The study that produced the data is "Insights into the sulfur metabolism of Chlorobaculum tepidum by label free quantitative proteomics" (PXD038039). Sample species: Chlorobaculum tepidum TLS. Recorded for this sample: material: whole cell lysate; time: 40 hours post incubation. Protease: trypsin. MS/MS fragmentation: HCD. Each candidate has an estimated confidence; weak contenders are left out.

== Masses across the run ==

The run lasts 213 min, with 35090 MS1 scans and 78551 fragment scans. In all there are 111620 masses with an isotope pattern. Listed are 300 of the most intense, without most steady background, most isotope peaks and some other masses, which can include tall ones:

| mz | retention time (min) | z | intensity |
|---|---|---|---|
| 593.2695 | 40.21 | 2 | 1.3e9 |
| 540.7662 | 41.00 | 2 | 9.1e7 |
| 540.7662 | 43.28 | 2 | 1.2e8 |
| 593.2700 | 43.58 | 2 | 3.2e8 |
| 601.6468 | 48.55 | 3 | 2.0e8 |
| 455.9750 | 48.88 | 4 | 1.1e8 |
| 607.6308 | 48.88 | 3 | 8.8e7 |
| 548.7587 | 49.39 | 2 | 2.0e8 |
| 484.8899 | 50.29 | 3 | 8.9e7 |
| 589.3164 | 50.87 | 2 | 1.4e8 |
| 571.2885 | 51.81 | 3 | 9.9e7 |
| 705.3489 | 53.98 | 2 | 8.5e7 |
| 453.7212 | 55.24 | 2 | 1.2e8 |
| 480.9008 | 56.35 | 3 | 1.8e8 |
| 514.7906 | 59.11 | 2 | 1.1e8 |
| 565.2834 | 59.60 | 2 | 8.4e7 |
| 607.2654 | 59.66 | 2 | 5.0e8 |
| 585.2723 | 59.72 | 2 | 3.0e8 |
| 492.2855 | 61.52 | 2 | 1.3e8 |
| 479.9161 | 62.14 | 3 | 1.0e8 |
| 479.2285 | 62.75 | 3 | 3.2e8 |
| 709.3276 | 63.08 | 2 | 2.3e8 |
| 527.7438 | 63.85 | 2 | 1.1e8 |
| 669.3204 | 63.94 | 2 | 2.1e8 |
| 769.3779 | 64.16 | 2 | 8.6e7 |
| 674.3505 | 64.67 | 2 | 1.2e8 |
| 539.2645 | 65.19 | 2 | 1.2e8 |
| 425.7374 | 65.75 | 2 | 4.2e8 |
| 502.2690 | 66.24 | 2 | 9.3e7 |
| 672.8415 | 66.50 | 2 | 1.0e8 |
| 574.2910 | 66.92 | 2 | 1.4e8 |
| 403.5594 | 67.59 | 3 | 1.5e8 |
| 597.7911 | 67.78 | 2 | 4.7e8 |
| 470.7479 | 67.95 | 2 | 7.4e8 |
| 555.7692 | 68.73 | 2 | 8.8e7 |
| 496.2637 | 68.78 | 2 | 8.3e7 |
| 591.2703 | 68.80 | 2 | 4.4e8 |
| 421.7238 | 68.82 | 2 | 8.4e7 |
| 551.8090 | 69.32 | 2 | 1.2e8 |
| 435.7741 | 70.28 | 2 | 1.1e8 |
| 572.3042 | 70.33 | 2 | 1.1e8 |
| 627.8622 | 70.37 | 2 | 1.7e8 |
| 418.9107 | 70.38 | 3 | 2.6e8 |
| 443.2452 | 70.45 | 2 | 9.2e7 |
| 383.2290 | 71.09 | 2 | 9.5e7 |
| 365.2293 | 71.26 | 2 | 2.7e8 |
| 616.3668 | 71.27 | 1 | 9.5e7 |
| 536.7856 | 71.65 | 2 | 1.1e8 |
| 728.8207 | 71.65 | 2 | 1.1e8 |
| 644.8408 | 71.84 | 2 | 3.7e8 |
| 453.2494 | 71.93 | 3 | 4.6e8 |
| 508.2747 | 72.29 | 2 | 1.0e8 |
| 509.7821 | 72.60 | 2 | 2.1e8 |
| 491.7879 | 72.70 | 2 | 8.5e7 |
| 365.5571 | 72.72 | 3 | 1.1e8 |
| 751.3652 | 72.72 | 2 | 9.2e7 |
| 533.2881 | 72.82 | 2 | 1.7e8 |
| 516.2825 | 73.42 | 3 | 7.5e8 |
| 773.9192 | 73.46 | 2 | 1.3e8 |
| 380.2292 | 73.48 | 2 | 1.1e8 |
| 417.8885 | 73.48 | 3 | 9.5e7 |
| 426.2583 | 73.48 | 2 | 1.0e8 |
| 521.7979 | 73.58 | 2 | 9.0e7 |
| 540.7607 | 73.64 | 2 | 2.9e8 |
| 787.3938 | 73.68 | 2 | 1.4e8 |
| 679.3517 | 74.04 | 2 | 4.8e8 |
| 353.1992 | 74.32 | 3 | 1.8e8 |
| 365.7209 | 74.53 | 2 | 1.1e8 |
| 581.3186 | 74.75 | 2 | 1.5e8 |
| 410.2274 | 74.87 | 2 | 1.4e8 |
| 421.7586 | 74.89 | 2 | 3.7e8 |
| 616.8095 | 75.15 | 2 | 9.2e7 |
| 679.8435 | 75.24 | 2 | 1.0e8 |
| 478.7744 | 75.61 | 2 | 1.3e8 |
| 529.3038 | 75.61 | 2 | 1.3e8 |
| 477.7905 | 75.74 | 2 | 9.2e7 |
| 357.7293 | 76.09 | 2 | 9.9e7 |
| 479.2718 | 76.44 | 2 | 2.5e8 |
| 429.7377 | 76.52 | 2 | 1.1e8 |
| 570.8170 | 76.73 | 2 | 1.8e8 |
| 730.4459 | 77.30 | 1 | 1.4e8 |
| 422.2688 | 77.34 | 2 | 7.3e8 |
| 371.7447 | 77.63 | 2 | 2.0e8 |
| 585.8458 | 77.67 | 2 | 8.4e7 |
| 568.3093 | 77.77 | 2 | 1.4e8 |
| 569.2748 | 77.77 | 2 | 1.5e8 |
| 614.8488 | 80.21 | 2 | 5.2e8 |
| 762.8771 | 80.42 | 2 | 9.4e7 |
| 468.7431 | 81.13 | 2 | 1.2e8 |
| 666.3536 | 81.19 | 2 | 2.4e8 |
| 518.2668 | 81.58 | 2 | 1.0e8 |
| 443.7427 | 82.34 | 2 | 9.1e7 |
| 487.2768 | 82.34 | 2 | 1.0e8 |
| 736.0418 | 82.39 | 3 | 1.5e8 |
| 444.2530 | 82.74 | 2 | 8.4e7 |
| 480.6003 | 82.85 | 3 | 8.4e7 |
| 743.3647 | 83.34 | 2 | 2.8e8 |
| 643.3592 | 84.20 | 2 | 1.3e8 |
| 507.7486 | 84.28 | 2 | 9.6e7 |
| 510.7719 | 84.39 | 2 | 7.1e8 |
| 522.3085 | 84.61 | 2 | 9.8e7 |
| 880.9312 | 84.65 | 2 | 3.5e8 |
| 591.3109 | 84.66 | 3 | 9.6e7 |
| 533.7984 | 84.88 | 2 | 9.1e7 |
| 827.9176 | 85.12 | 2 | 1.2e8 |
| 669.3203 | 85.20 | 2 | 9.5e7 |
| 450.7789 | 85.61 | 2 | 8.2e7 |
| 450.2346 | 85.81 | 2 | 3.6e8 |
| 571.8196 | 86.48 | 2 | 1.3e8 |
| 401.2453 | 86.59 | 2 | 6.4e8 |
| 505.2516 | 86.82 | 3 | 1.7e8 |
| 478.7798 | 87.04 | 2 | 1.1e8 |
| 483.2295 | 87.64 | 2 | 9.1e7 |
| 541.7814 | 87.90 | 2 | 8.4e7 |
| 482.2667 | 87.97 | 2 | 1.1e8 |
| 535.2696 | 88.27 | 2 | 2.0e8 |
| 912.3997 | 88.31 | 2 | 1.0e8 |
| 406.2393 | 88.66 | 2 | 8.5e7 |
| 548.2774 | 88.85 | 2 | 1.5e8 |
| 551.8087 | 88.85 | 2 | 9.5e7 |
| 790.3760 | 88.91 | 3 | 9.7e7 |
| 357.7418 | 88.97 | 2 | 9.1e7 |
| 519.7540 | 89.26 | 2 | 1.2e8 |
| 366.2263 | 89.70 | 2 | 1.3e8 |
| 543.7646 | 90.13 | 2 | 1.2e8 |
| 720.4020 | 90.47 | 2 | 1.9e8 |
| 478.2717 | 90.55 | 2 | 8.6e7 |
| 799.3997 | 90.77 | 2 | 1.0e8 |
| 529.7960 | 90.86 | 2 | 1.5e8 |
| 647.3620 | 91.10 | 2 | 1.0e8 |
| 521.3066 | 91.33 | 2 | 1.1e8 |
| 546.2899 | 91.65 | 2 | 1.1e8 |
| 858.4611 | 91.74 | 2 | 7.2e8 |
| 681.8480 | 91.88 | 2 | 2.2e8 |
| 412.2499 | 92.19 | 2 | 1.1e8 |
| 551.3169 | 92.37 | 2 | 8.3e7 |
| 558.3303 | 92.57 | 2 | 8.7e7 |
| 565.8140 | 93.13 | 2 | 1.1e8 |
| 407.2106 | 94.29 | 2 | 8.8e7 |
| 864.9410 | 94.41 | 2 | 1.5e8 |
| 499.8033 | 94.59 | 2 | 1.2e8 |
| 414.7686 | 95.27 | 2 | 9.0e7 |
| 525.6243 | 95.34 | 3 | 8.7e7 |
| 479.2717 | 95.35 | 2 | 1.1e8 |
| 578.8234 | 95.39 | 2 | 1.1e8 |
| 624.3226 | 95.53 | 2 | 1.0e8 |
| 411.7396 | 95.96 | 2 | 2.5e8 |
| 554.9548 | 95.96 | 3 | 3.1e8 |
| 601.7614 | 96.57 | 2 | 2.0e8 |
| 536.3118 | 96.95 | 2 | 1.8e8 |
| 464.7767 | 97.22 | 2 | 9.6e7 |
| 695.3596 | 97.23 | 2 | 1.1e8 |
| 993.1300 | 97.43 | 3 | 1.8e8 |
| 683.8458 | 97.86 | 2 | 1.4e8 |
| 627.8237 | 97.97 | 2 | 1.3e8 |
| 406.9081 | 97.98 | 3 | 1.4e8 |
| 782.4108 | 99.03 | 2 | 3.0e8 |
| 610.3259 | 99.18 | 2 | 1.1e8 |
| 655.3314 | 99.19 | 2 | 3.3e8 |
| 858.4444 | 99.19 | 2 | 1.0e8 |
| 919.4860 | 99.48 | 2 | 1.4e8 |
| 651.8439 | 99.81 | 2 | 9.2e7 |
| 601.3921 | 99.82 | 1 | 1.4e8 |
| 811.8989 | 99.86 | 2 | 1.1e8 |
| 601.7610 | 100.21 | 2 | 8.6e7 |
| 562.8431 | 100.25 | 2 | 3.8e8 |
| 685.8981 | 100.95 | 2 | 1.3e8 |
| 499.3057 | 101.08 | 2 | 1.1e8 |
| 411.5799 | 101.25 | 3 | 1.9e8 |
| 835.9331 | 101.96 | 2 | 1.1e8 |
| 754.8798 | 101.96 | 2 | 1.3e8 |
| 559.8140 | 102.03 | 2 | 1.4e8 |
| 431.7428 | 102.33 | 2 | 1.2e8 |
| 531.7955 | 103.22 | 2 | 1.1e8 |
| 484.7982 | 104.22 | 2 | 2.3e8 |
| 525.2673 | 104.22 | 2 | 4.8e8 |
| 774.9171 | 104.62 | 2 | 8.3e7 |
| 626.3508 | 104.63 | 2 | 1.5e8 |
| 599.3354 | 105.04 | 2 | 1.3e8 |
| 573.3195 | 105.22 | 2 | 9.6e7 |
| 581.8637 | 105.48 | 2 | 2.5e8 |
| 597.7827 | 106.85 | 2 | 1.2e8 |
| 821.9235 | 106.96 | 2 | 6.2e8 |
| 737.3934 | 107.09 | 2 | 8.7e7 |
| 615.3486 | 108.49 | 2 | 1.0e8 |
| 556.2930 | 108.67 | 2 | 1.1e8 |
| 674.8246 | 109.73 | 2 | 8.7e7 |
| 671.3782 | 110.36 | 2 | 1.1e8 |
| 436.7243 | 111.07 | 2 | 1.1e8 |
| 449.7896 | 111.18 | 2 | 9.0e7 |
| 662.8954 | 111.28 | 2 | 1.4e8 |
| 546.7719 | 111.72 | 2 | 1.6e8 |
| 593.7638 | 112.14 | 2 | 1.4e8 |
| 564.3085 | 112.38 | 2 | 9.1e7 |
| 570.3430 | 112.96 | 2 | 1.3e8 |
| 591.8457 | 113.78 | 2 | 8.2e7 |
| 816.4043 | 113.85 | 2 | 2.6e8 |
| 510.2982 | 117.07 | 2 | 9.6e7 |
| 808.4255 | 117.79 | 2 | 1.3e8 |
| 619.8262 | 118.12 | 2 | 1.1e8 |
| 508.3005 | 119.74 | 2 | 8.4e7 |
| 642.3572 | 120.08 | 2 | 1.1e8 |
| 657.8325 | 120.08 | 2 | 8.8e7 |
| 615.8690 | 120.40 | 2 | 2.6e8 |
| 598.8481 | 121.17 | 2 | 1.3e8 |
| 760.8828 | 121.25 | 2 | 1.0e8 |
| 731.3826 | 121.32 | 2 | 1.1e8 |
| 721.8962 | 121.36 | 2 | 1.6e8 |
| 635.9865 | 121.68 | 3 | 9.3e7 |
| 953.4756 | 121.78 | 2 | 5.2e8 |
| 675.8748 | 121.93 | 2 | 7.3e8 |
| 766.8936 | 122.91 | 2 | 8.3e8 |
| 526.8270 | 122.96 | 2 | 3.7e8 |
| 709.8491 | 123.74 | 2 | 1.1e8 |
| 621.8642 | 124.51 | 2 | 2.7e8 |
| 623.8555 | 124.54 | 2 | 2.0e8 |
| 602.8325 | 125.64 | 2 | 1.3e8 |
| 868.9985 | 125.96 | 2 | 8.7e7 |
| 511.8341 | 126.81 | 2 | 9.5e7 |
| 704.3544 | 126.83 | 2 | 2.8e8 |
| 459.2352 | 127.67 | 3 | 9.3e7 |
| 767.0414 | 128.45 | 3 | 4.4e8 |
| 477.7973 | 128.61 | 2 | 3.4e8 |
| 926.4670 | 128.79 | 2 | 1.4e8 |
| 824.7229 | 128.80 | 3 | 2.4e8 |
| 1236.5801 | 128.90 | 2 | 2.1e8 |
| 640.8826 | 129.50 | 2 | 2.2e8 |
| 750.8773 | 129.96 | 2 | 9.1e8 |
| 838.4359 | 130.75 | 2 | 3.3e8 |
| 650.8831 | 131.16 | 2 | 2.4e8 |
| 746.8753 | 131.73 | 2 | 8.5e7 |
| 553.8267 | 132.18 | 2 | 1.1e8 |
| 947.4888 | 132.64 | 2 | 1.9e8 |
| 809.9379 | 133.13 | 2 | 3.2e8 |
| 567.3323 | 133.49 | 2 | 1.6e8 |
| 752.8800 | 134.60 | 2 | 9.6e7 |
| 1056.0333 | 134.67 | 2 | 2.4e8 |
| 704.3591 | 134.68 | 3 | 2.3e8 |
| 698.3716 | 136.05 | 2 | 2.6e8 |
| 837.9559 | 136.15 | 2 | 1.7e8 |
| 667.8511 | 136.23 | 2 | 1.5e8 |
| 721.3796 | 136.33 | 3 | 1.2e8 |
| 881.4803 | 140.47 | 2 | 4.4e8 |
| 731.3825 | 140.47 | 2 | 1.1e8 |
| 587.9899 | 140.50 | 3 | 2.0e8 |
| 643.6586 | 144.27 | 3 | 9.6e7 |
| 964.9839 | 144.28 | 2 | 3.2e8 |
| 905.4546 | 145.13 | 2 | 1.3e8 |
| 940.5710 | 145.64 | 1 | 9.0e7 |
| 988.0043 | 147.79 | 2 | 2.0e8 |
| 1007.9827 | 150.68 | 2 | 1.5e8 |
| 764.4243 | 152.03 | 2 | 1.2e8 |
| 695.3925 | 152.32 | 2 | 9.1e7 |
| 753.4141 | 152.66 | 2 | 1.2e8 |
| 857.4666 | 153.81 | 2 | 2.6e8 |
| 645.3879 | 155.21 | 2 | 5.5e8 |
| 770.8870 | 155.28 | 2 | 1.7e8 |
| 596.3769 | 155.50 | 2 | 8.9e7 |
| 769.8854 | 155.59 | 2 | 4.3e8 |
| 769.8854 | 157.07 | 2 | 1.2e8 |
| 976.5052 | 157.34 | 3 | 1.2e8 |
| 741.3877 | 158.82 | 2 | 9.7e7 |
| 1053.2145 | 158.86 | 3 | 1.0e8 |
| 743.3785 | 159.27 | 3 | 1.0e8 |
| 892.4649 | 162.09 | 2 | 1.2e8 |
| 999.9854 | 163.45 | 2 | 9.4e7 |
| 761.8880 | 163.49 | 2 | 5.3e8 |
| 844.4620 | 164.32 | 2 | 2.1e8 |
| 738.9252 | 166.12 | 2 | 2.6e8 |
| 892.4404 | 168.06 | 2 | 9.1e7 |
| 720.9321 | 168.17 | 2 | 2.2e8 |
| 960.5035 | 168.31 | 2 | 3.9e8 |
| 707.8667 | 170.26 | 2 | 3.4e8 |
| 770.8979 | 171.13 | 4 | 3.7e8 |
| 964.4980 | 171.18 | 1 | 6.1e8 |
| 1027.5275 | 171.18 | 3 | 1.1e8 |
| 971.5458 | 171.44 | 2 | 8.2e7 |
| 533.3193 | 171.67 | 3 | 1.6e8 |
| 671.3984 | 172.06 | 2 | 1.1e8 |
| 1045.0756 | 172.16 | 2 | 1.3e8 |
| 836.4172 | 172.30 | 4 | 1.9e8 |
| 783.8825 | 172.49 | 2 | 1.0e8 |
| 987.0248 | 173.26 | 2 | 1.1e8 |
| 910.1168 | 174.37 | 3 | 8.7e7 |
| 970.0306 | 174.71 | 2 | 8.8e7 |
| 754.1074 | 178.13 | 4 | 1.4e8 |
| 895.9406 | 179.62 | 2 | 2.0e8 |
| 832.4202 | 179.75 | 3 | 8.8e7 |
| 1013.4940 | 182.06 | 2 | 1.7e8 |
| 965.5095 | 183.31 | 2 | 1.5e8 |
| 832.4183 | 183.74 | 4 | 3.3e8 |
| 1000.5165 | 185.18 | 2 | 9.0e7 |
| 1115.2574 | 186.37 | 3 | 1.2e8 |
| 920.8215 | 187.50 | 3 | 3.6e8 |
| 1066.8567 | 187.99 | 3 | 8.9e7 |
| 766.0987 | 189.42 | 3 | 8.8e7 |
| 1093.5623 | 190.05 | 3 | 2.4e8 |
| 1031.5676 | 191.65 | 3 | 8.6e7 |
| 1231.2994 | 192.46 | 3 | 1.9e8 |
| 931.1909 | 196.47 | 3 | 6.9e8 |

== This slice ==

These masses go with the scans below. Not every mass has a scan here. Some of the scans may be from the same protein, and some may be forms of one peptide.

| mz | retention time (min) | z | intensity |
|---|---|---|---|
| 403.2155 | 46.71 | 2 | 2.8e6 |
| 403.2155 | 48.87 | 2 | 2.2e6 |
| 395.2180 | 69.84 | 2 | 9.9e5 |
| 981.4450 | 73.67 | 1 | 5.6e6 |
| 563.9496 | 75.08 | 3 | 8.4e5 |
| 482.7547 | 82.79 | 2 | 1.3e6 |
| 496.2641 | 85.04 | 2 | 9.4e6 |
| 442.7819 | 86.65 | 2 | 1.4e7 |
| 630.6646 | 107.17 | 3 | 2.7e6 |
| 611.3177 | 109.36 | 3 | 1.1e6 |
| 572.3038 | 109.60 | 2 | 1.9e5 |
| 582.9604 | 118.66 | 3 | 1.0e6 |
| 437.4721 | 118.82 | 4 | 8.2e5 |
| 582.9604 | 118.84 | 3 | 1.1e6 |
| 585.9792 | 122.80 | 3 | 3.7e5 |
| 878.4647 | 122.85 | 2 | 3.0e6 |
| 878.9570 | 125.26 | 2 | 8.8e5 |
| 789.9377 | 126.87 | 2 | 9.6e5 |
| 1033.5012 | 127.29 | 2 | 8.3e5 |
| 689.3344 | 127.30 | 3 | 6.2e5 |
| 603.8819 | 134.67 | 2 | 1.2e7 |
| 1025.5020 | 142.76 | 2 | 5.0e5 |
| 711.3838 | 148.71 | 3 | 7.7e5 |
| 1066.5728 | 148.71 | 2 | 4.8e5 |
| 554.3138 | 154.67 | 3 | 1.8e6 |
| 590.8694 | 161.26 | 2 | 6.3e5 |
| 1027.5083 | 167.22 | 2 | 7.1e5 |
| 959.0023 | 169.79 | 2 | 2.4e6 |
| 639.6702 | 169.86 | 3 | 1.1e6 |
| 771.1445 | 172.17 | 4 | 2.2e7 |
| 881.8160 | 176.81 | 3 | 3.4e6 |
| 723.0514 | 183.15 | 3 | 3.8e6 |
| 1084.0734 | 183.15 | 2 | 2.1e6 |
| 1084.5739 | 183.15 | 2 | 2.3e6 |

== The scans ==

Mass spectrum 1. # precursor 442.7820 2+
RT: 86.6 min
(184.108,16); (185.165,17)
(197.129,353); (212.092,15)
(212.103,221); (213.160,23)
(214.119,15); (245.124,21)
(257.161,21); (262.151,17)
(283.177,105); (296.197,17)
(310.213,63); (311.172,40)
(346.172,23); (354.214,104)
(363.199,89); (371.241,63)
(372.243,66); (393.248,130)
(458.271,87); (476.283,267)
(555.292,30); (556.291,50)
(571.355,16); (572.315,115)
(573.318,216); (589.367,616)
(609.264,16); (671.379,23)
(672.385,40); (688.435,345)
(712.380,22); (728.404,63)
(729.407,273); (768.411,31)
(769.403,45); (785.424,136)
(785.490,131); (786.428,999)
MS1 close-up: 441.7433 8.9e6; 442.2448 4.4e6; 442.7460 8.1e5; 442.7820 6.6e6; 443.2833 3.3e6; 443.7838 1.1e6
Candidates, best first:
1) VPVILTSR [firm, 99%]
Protein: Phosphate acetyl/butyryltransferase family protein (CT1085, Q8KDG5)
Ion assignments:
int(VI-CO) 185.17
b2 197.13
int(VI) 213.16
y2-NH3 245.12
y2 262.15
b3 296.20
int(PVI) 310.21
y3-NH3 346.17
y3 363.20
y7++ 393.25
y4-H2O 458.27
y4 476.28
y5-H2O 571.36
y5 589.37
y6 688.44
y7 785.49

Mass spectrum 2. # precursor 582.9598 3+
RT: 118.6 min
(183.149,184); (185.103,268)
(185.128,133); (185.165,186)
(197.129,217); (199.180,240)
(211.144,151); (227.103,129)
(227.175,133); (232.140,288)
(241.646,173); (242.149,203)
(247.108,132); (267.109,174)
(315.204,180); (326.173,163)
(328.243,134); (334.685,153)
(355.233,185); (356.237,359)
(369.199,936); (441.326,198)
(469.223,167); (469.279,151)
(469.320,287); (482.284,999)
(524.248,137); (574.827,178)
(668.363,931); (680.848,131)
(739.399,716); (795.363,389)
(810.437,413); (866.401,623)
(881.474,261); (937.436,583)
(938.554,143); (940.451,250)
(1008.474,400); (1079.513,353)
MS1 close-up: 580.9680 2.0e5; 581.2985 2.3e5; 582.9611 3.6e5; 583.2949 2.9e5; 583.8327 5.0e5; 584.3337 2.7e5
Candidates, best first:
1) GLDTHEAAAAAAWLHGR [firm, 99%]
Protein: Bifunctional NAD(P)H-hydrate repair enzyme (nnrE, Q8KD16)
Ion assignments:
y3++ 185.10
y2 232.14
y4++ 241.65
int(HE) 267.11
y5-NH3++ 326.17
y5++ 334.69
y3 369.20
b10++ 469.22
y4 482.28
b5 524.25
y5 668.36
y13++ 680.85
y6 739.40
b8 795.36
y7 810.44
b9 866.40
y8 881.47
b10 937.44
b11 1008.47
b12 1079.51

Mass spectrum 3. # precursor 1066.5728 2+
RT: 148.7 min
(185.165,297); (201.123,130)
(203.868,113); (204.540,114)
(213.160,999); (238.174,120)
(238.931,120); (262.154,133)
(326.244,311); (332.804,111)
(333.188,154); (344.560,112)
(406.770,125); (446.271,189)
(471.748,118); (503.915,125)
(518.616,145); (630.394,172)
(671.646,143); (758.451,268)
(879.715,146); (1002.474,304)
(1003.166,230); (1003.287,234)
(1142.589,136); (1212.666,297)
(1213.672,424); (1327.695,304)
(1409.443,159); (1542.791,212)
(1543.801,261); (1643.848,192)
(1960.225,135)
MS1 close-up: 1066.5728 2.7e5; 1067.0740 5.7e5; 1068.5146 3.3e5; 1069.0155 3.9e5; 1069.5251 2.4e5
Candidates, best first:
1) VLLVTGSADGGGSM[Oxidation]LGAALLASR [good, 90%]
Protein: Bifunctional NAD(P)H-hydrate repair enzyme (nnrE, Q8KD16)
Ion assignments:
a2 185.17
b2 213.16
y2 262.15
b3 326.24
y3 333.19
y4 446.27
y6 630.39
y8 758.45
y14-CH4SO 1212.67
y14-CH4SO iso1 1213.67
y15-CH4SO 1327.70
y18-CH4SO 1542.79
y18-CH4SO iso1 1543.80

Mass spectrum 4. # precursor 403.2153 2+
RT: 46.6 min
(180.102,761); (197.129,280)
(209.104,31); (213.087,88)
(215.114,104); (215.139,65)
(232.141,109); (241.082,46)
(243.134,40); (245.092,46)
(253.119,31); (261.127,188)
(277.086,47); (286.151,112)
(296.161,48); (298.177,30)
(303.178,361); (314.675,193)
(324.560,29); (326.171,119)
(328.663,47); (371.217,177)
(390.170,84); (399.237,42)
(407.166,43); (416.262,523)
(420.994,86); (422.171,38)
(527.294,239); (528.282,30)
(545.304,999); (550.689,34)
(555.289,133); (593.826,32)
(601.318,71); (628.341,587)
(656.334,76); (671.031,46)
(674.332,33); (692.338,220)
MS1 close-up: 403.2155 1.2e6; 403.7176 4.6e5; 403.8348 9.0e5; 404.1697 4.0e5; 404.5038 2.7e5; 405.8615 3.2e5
Candidates, best first:
1) LM[Oxidation]ELAGR [firm, 99%]
Protein: Bifunctional NAD(P)H-hydrate repair enzyme (nnrE, Q8KD16)
Ion assignments:
b2-CH4SO 197.13
y2-NH3 215.11
int(EL-CO) 215.14
y2 232.14
int(EL) 243.13
b2 261.13
int(M[Oxidation]E) 277.09
y3-NH3 286.15
y3 303.18
b3-CH4SO 326.17
precursor-CH4SO++ 371.22
b3 390.17
y4-NH3 399.24
y4 416.26
y5-H2O 527.29
y5-NH3 528.28
y5 545.30
y6-CH4SO 628.34
y6-H2O 674.33
y6 692.34

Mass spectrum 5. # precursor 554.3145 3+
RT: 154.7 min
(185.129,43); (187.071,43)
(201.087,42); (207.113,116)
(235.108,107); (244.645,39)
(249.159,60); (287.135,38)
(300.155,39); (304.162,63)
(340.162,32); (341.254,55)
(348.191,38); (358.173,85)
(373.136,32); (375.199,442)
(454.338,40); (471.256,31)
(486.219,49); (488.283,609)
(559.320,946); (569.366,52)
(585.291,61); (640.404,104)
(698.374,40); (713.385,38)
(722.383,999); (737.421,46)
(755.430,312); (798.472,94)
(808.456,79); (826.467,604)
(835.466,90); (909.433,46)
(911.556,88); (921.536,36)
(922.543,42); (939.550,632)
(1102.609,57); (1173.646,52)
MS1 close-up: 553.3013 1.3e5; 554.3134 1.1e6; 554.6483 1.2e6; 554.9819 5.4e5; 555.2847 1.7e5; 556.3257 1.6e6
Candidates, best first:
1) KLVLDADALYAIAER [firm, 99%]
Protein: Bifunctional NAD(P)H-hydrate repair enzyme (nnrE, Q8KD16)
Ion assignments:
int(AL) 185.13
int(DA) 187.07
int(AE) 201.09
int(YA-CO) 207.11
int(YA) 235.11
y4++ 244.65
y2-NH3 287.14
int(LDA) 300.16
y2 304.16
b3 341.25
int(ALY) 348.19
y3-NH3 358.17
int(DADA) 373.14
y3 375.20
b4 454.34
y4-NH3 471.26
y4 488.28
y5 559.32
b5 569.37
b6 640.40
y6 722.38
b7-H2O 737.42
b7 755.43
a8 798.47
b8-H2O 808.46
b8 826.47
y7 835.47
a9 911.56
b9-H2O 921.54
b9-H2O iso1 922.54
b9 939.55
b10 1102.61
b11 1173.65

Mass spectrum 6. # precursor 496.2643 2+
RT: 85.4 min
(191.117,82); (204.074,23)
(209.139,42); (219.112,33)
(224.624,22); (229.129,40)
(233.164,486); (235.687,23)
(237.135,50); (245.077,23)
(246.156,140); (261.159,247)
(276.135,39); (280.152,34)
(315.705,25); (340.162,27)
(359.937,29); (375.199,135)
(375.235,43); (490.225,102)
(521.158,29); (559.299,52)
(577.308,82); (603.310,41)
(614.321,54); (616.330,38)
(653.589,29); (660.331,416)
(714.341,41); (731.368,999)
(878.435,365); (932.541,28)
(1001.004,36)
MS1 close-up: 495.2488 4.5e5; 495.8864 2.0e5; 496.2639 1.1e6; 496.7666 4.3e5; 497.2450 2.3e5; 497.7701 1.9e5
Candidates, best first:
1) IFAGIDEAR [firm, 99%]
Protein: Bifunctional NAD(P)H-hydrate repair enzyme (nnrE, Q8KD16)
Ion assignments:
int(FA-CO) 191.12
int(FA) 219.11
y2-NH3 229.13
a2 233.16
int(DE) 245.08
y2 246.16
b2 261.16
int(FAG) 276.14
y3 375.20
y4 490.23
y5 603.31
y6 660.33
y7-NH3 714.34
y7 731.37
y8 878.44

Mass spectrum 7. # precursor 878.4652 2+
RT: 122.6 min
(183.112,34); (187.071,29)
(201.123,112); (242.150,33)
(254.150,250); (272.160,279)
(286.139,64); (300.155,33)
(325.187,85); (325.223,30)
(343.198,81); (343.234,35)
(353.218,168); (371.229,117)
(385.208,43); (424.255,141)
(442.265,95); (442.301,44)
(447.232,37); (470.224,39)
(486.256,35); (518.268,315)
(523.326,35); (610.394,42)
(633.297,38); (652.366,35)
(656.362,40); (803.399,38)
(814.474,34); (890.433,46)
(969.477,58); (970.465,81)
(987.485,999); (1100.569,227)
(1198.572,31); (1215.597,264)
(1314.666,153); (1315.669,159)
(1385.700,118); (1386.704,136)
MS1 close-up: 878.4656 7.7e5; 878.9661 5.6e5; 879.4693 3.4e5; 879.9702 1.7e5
Candidates, best first:
1) AVTVAVDIPSGLDATNGR [firm, 99%]
Protein: Bifunctional NAD(P)H-hydrate repair enzyme (nnrE, Q8KD16)
Ion assignments:
int(VT-H2O) 183.11
int(DA) 187.07
int(VT) 201.12
b3-H2O 254.15
b3 272.16
int(AVD) 286.14
int(LDA) 300.16
a4 343.23
b4-H2O 353.22
b4 371.23
int(VAVD) 385.21
b5-H2O 424.26
b5 442.27
y4 447.23
int(PSGLD) 470.22
y5 518.27
b6-H2O 523.33
y6 633.30
b7 656.36
y8 803.40
y9 890.43
y10-H2O 969.48
y10-NH3 970.47
y10 987.49
y11 1100.57
y12-NH3 1198.57
y12 1215.60
y13 1314.67
y13 iso1 1315.67
y14 1385.70
y14 iso1 1386.70

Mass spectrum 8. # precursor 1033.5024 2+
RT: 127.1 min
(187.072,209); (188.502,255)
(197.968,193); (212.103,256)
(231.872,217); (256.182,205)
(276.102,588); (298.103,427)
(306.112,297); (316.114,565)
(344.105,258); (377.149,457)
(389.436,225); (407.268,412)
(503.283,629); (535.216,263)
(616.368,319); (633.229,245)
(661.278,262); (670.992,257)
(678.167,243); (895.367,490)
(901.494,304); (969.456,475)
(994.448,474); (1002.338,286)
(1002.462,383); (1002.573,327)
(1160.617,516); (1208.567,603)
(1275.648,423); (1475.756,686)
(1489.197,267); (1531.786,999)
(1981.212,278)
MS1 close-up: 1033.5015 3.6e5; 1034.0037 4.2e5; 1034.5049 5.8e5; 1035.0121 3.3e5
Candidates, best first:
1) SAM[Oxidation]QTPLITLVNDSTEKDS [good, 90%]
Protein: UPF0761 membrane protein CT1325 (CT1325, Q8KCT5)
Ion assignments:
b3 306.11
int(M[Oxidation]QT) 377.15
b5 535.22
y8 895.37
y11 1208.57
y14 1531.79
Likely co-fragmented peptide: EGEYISIDGTTGEVIAGEVK [z=2] - b2 187.07, b3 316.11, y5 503.28, y6 616.37, y9 901.49, y12 1160.62, y13 1275.65, y15 1475.76

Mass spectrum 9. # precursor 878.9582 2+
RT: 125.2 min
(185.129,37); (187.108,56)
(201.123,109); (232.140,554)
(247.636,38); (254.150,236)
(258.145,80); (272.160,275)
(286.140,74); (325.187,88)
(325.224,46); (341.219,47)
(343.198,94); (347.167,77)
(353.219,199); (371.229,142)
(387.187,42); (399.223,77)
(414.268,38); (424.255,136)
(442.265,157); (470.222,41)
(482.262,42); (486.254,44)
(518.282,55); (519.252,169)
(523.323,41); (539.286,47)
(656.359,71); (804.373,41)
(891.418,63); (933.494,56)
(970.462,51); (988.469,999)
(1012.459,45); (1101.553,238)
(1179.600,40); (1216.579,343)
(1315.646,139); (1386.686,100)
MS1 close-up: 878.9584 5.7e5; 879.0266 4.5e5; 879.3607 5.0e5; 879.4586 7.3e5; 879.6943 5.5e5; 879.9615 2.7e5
Compared with scan 7, the neutral mass is about 0.99 Da heavier. The peaks in common include scan 7's b3, b4, b5 and b7. Moved by the same mass: scan 7's y5 to 519.25, y9 to 891.42, y10 to 988.47, y11 to 1101.55, y12 to 1216.58.
Candidates, best first:
1) AVTVAVDIPSGLDATN[Deamidated]GR [firm, 99%]
Protein: Bifunctional NAD(P)H-hydrate repair enzyme (nnrE, Q8KD16)
Ion assignments:
int(VT) 201.12
y2 232.14
b3-H2O 254.15
int(SGL) 258.15
b3 272.16
int(AVD) 286.14
y3 347.17
b4-H2O 353.22
b4 371.23
int(AVDI) 399.22
a5 414.27
b5-H2O 424.26
b5 442.27
int(PSGLD) 470.22
y5 519.25
b6-H2O 523.32
b7 656.36
y9 891.42
y10-H2O 970.46
y10 988.47
y11 1101.55
y12 1216.58
y13 1315.65
y14 1386.69

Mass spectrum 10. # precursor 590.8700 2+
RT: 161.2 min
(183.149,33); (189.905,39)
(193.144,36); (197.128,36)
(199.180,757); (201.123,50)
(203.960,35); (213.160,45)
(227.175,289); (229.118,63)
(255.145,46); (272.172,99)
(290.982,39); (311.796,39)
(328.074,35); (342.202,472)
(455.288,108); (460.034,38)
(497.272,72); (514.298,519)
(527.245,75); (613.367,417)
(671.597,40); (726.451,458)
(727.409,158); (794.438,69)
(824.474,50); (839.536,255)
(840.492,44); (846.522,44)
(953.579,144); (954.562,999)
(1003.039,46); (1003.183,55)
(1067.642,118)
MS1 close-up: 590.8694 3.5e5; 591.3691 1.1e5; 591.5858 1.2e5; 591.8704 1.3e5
Candidates, best first:
1) IIDLLVPLER [firm, 99%]
Protein: ATP synthase subunit beta 1 (atpD1, Q8KDL4)
Ion assignments:
int(VP) 197.13
a2 199.18
int(ID-CO) 201.12
int(LV) 213.16
b2 227.18
int(ID) 229.12
b3 342.20
b4 455.29
y4-NH3 497.27
y4 514.30
y5 613.37
y6 726.45
y7 839.54
y8 954.56
y9 1067.64

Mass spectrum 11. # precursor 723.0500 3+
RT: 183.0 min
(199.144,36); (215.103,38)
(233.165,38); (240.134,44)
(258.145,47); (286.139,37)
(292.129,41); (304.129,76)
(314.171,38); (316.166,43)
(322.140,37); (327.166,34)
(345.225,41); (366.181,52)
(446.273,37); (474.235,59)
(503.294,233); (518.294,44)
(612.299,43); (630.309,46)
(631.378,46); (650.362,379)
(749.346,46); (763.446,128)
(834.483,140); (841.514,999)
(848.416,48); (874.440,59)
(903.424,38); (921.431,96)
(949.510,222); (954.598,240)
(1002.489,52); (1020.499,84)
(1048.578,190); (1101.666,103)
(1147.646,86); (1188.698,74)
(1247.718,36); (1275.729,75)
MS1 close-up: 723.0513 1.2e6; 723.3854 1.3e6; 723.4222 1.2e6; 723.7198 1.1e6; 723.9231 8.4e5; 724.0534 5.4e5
Candidates, best first:
1) TAVGATEYQVVVDAIFGTGIR [firm, 99%]
Protein: Bifunctional NAD(P)H-hydrate repair enzyme (nnrE, Q8KD16)
Ion assignments:
int(VV) 199.14
int(VD) 215.10
int(VDA) 286.14
int(YQ) 292.13
int(VVD) 314.17
y3 345.23
y4 446.27
y5 503.29
b7-H2O 612.30
b7 630.31
y6 650.36
y7 763.45
y8 834.48
b9-H2O 903.42
b9 921.43
y9 949.51
b10-H2O 1002.49
b10 1020.50
y10 1048.58
y11 1147.65

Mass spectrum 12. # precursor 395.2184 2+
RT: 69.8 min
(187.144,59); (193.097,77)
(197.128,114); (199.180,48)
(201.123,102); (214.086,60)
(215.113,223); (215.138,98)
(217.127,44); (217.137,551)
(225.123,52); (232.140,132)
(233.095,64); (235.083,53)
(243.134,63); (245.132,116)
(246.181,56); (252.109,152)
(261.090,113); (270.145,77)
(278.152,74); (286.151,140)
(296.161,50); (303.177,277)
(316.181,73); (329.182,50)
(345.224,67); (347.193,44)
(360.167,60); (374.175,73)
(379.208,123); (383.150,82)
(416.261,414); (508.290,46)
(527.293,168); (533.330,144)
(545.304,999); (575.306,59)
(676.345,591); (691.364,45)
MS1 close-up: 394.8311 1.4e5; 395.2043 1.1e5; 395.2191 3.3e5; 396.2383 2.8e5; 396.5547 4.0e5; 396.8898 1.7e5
Against scan 4, this peptide measures about 15.99 Da lighter. Recurring here: that scan's y2, y3, y4 and y5. Moved by the same mass: scan 4's b2 to 245.13, b3 to 374.18, y6 to 676.35.
Candidates, best first:
1) LMELAGR [firm, 99%]
Protein: Bifunctional NAD(P)H-hydrate repair enzyme (nnrE, Q8KD16)
Ion assignments:
y2-NH3 215.11
int(EL-CO) 215.14
a2 217.14
int(EL-H2O) 225.12
y2 232.14
int(ME-CO) 233.10
int(EL) 243.13
b2 245.13
int(ME) 261.09
y3-NH3 286.15
y3 303.18
b3 374.18
y4 416.26
y5-H2O 527.29
y5 545.30
y6 676.35

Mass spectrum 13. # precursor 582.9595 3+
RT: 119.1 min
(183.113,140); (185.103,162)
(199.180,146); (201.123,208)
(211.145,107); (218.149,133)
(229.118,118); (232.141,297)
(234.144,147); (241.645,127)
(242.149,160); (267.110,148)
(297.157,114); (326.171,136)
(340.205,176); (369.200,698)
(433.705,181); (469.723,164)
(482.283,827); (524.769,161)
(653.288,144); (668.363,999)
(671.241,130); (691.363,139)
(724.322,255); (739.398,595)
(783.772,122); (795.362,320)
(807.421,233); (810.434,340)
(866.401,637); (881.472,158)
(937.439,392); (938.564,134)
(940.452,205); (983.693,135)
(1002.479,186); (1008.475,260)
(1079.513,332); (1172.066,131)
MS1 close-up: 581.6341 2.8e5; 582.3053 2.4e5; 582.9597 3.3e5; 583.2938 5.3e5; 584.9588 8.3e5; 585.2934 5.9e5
Same precursor as scan 2. Shared peaks include that scan's y3, y3++, y4, y4++, y5, y6, y7 and y8.
Candidates, best first:
1) GLDTHEAAAAAAWLHGR [firm, 99%]
Protein: Bifunctional NAD(P)H-hydrate repair enzyme (nnrE, Q8KD16)
Ion assignments:
y3++ 185.10
int(LD-CO) 201.12
int(LD) 229.12
y2 232.14
y4++ 241.65
int(HE) 267.11
y5-NH3++ 326.17
y3 369.20
b9++ 433.71
y4 482.28
b6 653.29
y5 668.36
b7 724.32
y6 739.40
b8 795.36
y7 810.43
b9 866.40
y8 881.47
b10 937.44
b11 1008.48
b12 1079.51

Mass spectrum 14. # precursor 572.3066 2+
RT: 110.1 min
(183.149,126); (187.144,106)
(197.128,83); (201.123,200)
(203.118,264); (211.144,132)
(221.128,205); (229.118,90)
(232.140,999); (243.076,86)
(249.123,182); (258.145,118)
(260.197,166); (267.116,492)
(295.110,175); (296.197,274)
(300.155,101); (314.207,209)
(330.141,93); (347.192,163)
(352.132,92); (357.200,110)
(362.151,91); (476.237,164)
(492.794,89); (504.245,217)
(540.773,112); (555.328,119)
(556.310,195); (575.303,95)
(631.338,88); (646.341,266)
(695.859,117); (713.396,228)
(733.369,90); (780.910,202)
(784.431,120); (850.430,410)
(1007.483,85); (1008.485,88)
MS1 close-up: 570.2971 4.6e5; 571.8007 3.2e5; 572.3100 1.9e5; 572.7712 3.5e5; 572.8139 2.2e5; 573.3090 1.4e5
Candidates, best first: none found
Part of the spectrum fits: M[Oxidation]FGFAVEAEK [z=2] - b2 295.11, y3 347.19, b3 352.13, y4 476.24, y5 575.30, y6 646.34, y8 850.43

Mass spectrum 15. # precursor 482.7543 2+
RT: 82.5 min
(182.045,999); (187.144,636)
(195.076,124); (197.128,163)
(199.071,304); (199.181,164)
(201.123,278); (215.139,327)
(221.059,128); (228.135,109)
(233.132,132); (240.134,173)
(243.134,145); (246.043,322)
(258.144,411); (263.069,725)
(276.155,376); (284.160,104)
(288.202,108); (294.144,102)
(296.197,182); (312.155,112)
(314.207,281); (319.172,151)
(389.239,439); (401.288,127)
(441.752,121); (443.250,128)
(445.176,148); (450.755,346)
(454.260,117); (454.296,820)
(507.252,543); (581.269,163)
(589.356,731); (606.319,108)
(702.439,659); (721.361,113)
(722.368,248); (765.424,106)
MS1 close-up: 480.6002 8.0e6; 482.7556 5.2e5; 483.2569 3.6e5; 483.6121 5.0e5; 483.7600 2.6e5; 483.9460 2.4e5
Candidates, best first:
1) DM[Oxidation]ISIIEK [firm, 99%]
Protein: Bifunctional NAD(P)H-hydrate repair enzyme (nnrE, Q8KD16)
Ion assignments:
b2-CH4SO 199.07
y2-H2O 258.14
b2 263.07
y2 276.16
int(ISI-H2O) 296.20
b3-CH4SO 312.16
int(ISI) 314.21
y3 389.24
int(SIIE) 443.25
b4-H2O 445.18
precursor-CH4SO++ 450.76
y5 589.36
y6 702.44

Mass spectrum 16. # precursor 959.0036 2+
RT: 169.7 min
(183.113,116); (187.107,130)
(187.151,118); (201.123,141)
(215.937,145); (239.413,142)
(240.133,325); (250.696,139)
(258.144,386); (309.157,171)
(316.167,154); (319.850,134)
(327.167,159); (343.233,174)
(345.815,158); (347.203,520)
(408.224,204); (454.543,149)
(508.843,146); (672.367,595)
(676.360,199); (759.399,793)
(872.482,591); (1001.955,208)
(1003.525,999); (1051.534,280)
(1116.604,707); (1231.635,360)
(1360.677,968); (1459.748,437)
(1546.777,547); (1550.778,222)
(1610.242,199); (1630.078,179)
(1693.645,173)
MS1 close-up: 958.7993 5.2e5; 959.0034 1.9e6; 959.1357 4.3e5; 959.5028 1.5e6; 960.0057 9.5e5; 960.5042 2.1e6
Candidates, best first:
1) LSGLSVEDIMLSPIDTAR [firm, 99%]
Protein: Bifunctional NAD(P)H-hydrate repair enzyme (nnrE, Q8KD16)
Ion assignments:
b2-H2O 183.11
int(SV) 187.11
b2 201.12
b3-H2O 240.13
b3 258.14
y3 347.20
y6 672.37
y7 759.40
y8 872.48
y9 1003.53
y10 1116.60
y11 1231.64
y12 1360.68
y13 1459.75
y14 1546.78

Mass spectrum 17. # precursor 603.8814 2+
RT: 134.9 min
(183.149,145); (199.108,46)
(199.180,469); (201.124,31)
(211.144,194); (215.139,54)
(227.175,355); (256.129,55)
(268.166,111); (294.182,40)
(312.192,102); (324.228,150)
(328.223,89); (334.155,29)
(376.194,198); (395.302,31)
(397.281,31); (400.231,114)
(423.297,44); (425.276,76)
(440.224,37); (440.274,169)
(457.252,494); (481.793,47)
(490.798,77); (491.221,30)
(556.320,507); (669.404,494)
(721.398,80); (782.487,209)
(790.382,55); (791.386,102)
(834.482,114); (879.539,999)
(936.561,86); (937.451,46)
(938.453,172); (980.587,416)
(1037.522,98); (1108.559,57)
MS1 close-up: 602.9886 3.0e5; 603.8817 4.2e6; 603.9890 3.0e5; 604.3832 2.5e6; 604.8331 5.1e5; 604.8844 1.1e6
Candidates, best first:
1) LITPLLVGPAGR [firm, 99%]
Protein: Phosphate acetyl/butyryltransferase family protein (CT1085, Q8KDG5)
Ion assignments:
int(PL-CO) 183.15
int(TP) 199.11
a2 199.18
int(PL) 211.14
int(IT) 215.14
b2 227.18
int(ITP-H2O) 294.18
int(ITP) 312.19
int(PLL) 324.23
b3 328.22
a4 397.28
y4 400.23
int(PLLV) 423.30
b4 425.28
y5-NH3 440.22
y9++ 440.27
y5 457.25
y10-H2O++ 481.79
y10++ 490.80
y6 556.32
y7 669.40
y8 782.49
y9 879.54
y10 980.59

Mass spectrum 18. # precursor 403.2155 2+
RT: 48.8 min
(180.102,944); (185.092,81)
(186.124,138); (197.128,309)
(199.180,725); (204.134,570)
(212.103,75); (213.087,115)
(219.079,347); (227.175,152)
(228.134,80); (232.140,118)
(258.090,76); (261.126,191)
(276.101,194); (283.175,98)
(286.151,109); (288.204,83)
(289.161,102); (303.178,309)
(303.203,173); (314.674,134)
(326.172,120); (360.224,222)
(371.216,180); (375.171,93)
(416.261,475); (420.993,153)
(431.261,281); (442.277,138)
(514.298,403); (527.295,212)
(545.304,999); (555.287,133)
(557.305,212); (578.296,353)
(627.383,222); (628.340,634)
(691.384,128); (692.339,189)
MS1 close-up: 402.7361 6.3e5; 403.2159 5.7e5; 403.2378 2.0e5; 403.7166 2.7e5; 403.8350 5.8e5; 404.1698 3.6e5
Same precursor as scan 4, but 2 min later. Shared peaks include scan 4's b2, y2, y3, y4, y5 and y6.
Candidates, best first:
1) LM[Oxidation]ELAGR [firm, 99%]
Protein: Bifunctional NAD(P)H-hydrate repair enzyme (nnrE, Q8KD16)
Ion assignments:
b2-CH4SO 197.13
y2 232.14
b2 261.13
y3-NH3 286.15
y3 303.18
b3-CH4SO 326.17
precursor-CH4SO++ 371.22
y4 416.26
y5-H2O 527.30
y5 545.30
y6-CH4SO 628.34
y6 692.34
Likely co-fragmented peptide: IIM[Oxidation]AGVGK [z=2] - y2 204.13, b2 227.18, y3 303.20, y4 360.22, y5 431.26, y6 578.30, y7 691.38

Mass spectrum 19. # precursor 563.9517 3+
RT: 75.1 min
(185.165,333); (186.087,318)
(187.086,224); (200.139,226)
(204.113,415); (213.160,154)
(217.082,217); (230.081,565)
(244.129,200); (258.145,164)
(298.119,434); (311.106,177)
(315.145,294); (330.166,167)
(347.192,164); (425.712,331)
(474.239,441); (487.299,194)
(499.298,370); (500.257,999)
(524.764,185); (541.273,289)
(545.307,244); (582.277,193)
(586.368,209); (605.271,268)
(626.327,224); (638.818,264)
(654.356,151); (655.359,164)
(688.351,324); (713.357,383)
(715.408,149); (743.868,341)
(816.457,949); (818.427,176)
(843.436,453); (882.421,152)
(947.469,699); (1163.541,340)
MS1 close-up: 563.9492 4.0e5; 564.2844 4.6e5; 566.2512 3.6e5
Candidates, best first:
1) WQVIDTPHSHAAAEK [firm, 99%]
Protein: Phosphate acetyl/butyryltransferase family protein (CT1085, Q8KDG5)
Ion assignments:
y2-H2O 258.15
b2-NH3 298.12
b2 315.15
y3-NH3 330.17
y3 347.19
y8++ 425.71
y9++ 474.24
y10++ 524.76
y11++ 582.28
y6 626.33
y12++ 638.82
y13++ 688.35
y7 713.36
y14-NH3++ 743.87
y9 947.47
y11 1163.54

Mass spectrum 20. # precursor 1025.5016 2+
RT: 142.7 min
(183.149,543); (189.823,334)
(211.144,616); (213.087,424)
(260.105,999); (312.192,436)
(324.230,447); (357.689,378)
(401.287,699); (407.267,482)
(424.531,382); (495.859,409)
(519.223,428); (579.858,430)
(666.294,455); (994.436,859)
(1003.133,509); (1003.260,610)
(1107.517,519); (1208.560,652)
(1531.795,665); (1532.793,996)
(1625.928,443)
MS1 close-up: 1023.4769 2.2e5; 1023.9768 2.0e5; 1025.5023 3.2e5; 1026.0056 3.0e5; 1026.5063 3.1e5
Relative to scan 8, the neutral mass is about 16.00 Da lighter. Shared peaks include that scan's y11 and y14. Moved by the same mass: scan 8's b5 to 519.22.
Candidates, best first:
1) SAMQTPLITLVNDSTEKDS [good, 90%]
Protein: UPF0761 membrane protein CT1325 (CT1325, Q8KCT5)
Ion assignments:
int(TPL) 312.19
int(PLI) 324.23
b5 519.22
y6 666.29
y9 994.44
y10 1107.52
y11 1208.56
y14 1531.80
y14 iso1 1532.79

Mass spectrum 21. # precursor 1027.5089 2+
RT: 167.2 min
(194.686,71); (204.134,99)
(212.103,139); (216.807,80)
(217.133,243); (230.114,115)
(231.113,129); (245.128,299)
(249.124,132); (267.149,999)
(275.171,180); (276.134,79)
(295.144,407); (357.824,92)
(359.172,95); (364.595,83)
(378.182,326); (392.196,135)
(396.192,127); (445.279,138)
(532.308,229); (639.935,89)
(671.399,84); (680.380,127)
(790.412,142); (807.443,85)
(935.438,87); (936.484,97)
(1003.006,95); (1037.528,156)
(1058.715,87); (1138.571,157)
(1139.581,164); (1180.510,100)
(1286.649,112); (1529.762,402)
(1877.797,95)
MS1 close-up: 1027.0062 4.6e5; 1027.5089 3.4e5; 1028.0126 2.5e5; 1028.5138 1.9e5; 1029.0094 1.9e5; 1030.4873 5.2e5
Candidates, best first:
1) FFTQPFFTTEQFSGLAGK with an M+1 precursor [firm, 99%]
Protein: ATP synthase subunit beta 1 (atpD1, Q8KDL4)
Ion assignments:
y2 204.13
int(TQ-H2O) 212.10
int(PF-CO) 217.13
int(TQ) 230.11
int(FT-H2O) 231.11
int(PF) 245.13
int(FT) 249.12
a2 267.15
y3 275.17
int(QF) 276.13
b2 295.14
b3-H2O 378.18
int(PFF) 392.20
b3 396.19
y5 445.28
y6 532.31
y8-NH3 790.41
y8 807.44
y9 936.48
y10 1037.53
y11 1138.57
y11 iso1 1139.58
y14 1529.76

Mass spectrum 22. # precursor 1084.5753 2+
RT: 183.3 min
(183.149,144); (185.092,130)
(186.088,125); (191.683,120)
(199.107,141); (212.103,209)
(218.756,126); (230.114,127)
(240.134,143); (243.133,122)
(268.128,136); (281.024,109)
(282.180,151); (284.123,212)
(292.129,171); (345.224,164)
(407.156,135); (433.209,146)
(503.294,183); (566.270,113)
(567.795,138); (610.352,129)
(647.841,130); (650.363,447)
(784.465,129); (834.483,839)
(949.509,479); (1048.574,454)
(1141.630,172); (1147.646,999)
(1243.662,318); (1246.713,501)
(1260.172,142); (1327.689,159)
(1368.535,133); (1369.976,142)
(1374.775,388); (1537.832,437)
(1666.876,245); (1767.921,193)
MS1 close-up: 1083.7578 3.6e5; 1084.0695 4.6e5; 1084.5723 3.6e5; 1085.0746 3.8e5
Candidates, best first:
1) TAVGATEYQVVVDAIFGTGIR with an M+1 precursor [firm, 98%]
Protein: Bifunctional NAD(P)H-hydrate repair enzyme (nnrE, Q8KD16)
Ion assignments:
int(GAT-H2O) 212.10
int(GAT) 230.11
int(YQ) 292.13
y3 345.22
y5 503.29
y6 650.36
y8 834.48
y9 949.51
y10 1048.57
y11 1147.65
y12 1246.71
y13 1374.78
y14 1537.83
y15 1666.88
y16 1767.92

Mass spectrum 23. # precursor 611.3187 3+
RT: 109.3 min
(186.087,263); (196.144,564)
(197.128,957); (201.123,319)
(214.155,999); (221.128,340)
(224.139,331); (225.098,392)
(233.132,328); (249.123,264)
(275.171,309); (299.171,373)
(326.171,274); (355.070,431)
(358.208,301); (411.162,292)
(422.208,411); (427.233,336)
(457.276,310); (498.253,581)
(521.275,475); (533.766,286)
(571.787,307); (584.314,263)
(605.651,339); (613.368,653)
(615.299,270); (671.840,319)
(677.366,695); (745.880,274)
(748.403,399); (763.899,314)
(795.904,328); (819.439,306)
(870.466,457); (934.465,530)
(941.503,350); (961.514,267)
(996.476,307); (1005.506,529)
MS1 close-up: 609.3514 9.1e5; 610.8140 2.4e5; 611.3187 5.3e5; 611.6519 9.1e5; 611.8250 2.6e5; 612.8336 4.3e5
Candidates, best first:
1) QLTFISHADAAGVVM[Oxidation]GAK [firm, 99%]
Protein: Phosphate acetyl/butyryltransferase family protein (CT1085, Q8KDG5)
Ion assignments:
y2-NH3 201.12
a2 214.16
int(TF-CO) 221.13
b2-H2O 224.14
int(SH) 225.10
int(TF) 249.12
y3 275.17
int(AAGV) 299.17
b3-NH3 326.17
y4-CH4SO 358.21
int(SHAD) 411.16
y4 422.21
y5-CH4SO 457.28
b9-H2O++ 498.25
y5 521.28
b10-H2O++ 533.77
y12++ 571.79
y7-CH4SO 613.37
y13++ 615.30
y14++ 671.84
y7 677.37
y8 748.40
y16-CH4SO++ 763.90
y16++ 795.90
y9 819.44
y10-CH4SO 870.47
y10 934.47
y11-CH4SO 941.50
b9-NH3 996.48
y11 1005.51

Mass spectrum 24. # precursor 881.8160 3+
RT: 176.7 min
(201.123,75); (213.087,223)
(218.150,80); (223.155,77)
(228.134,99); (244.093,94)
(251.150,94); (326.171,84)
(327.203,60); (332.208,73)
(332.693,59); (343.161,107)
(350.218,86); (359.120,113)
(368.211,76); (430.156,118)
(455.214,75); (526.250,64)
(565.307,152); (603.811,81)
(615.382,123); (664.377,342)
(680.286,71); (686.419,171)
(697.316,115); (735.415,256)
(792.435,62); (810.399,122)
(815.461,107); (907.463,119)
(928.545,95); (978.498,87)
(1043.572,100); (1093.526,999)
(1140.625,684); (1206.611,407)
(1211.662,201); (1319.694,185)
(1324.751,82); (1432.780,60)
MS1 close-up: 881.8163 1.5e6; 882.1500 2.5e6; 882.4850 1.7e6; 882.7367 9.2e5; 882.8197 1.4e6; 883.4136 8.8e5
Candidates, best first:
1) HIVSQVAGDADILLAPDIEAGNILAK [firm, 99%]
Protein: Phosphate acetyl/butyryltransferase family protein (CT1085, Q8KDG5)
Ion assignments:
y2-NH3 201.12
int(PD) 213.09
y2 218.15
a2 223.16
int(QV) 228.13
int(AGD) 244.09
b2 251.15
int(PDI) 326.17
b3-H2O 332.21
b6++ 332.69
int(VAGD) 343.16
b3 350.22
int(GDAD) 359.12
b7++ 368.21
int(PDIE) 455.21
int(PDIEA) 526.25
b5 565.31
b12++ 603.81
y6 615.38
b6 664.38
y7 686.42
b7 735.42
b8 792.44
y8 815.46
b9 907.46
y9 928.55
b10 978.50
y10 1043.57
b11 1093.53
y11 1140.63
b12 1206.61
y12 1211.66
b13 1319.69
y13 1324.75
b14 1432.78

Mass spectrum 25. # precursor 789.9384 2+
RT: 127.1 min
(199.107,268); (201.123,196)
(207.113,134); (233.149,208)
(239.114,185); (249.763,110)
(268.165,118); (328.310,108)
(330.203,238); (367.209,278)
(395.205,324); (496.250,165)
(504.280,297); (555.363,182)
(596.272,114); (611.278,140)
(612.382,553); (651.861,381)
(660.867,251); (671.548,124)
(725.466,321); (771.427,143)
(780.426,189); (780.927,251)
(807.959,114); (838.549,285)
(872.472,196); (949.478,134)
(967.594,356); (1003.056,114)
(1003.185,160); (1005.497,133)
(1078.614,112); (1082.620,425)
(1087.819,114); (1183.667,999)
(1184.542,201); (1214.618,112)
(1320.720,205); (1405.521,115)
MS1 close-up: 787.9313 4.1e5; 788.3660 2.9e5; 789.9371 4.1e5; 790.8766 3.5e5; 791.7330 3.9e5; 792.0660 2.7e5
Candidates, best first:
1) GSLHTDELLGPIVAR with an M+1 precursor [firm, 99%]
Protein: Phosphate acetyl/butyryltransferase family protein (CT1085, Q8KDG5)
Ion assignments:
int(SL) 201.12
int(HT) 239.11
int(LGP) 268.17
a4 367.21
b4 395.21
b5 496.25
y5 555.36
b6 611.28
y6 612.38
y12-H2O++ 651.86
y12++ 660.87
y7 725.47
precursor-H2O++ 780.43
precursor-NH3++ 780.93
y8 838.55
y9 967.59
b10-H2O 1005.50
y10 1082.62
y11 1183.67
y12 1320.72

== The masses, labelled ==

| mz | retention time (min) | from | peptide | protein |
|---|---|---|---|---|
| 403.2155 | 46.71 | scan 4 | LM[Oxidation]ELAGR | nnrE |
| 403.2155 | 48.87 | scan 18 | LM[Oxidation]ELAGR | nnrE |
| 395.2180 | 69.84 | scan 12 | LMELAGR | nnrE |
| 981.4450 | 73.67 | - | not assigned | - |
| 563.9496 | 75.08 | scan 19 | WQVIDTPHSHAAAEK | Phosphate acetyl/butyryltransferase family protein (Q8KDG5) |
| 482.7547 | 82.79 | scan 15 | DM[Oxidation]ISIIEK | nnrE |
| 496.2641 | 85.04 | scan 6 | IFAGIDEAR | nnrE |
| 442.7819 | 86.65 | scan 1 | VPVILTSR | Phosphate acetyl/butyryltransferase family protein (Q8KDG5) |
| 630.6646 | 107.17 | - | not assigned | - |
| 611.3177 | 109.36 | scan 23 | QLTFISHADAAGVVM[Oxidation]GAK | Phosphate acetyl/butyryltransferase family protein (Q8KDG5) |
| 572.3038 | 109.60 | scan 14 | not assigned | - |
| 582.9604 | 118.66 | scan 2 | GLDTHEAAAAAAWLHGR | nnrE |
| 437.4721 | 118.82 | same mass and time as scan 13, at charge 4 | GLDTHEAAAAAAWLHGR | nnrE |
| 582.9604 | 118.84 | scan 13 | GLDTHEAAAAAAWLHGR | nnrE |
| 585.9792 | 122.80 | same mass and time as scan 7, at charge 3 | AVTVAVDIPSGLDATNGR | nnrE |
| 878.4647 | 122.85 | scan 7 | AVTVAVDIPSGLDATNGR | nnrE |
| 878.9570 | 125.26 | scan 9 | AVTVAVDIPSGLDATN[Deamidated]GR | nnrE |
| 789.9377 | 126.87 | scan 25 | GSLHTDELLGPIVAR with an M+1 precursor | Phosphate acetyl/butyryltransferase family protein (Q8KDG5) |
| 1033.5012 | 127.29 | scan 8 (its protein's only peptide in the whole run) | SAM[Oxidation]QTPLITLVNDSTEKDS | CT1325 (rests on one peptide) |
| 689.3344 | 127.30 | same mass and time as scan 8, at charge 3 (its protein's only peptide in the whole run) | SAM[Oxidation]QTPLITLVNDSTEKDS | CT1325 (rests on one peptide) |
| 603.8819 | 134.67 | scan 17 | LITPLLVGPAGR | Phosphate acetyl/butyryltransferase family protein (Q8KDG5) |
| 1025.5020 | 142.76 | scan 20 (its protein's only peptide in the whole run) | SAMQTPLITLVNDSTEKDS | CT1325 (rests on one peptide) |
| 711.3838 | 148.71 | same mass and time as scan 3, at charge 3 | VLLVTGSADGGGSM[Oxidation]LGAALLASR | nnrE |
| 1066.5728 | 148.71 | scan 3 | VLLVTGSADGGGSM[Oxidation]LGAALLASR | nnrE |
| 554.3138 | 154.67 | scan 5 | KLVLDADALYAIAER | nnrE |
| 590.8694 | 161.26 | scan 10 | IIDLLVPLER | atpD1 |
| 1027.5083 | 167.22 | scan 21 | FFTQPFFTTEQFSGLAGK with an M+1 precursor | atpD1 |
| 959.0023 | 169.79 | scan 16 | LSGLSVEDIMLSPIDTAR | nnrE |
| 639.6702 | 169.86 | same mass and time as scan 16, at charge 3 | LSGLSVEDIMLSPIDTAR | nnrE |
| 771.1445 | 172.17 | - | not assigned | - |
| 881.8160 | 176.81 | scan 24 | HIVSQVAGDADILLAPDIEAGNILAK | Phosphate acetyl/butyryltransferase family protein (Q8KDG5) |
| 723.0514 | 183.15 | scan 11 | TAVGATEYQVVVDAIFGTGIR | nnrE |
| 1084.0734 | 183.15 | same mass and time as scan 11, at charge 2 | TAVGATEYQVVVDAIFGTGIR | nnrE |
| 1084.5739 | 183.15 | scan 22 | TAVGATEYQVVVDAIFGTGIR with an M+1 precursor | nnrE |

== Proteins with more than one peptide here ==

- Scans 1, 17, 19, 23, 24 and 25: 6 peptides of Phosphate acetyl/butyryltransferase family protein (CT1085, Q8KDG5). These scans cover residues 66-77, 92-106, 122-136 and 255-306 of its 333 residues.
- Scans 2, 3, 4, 5, 6, 7, 9, 11, 12, 13, 15, 16, 18 and 22: 9 peptides of Bifunctional NAD(P)H-hydrate repair enzyme (nnrE, Q8KD16). These scans cover residues 28-34, 116-145, 173-190, 267-289, 324-331, 367-381, 405-422 and 478-494 of its 527 residues.
- Scans 10 and 21: 2 peptides of ATP synthase subunit beta 1 (atpD1, Q8KDL4). These scans cover residues 137-146 and 405-422 of its 480 residues.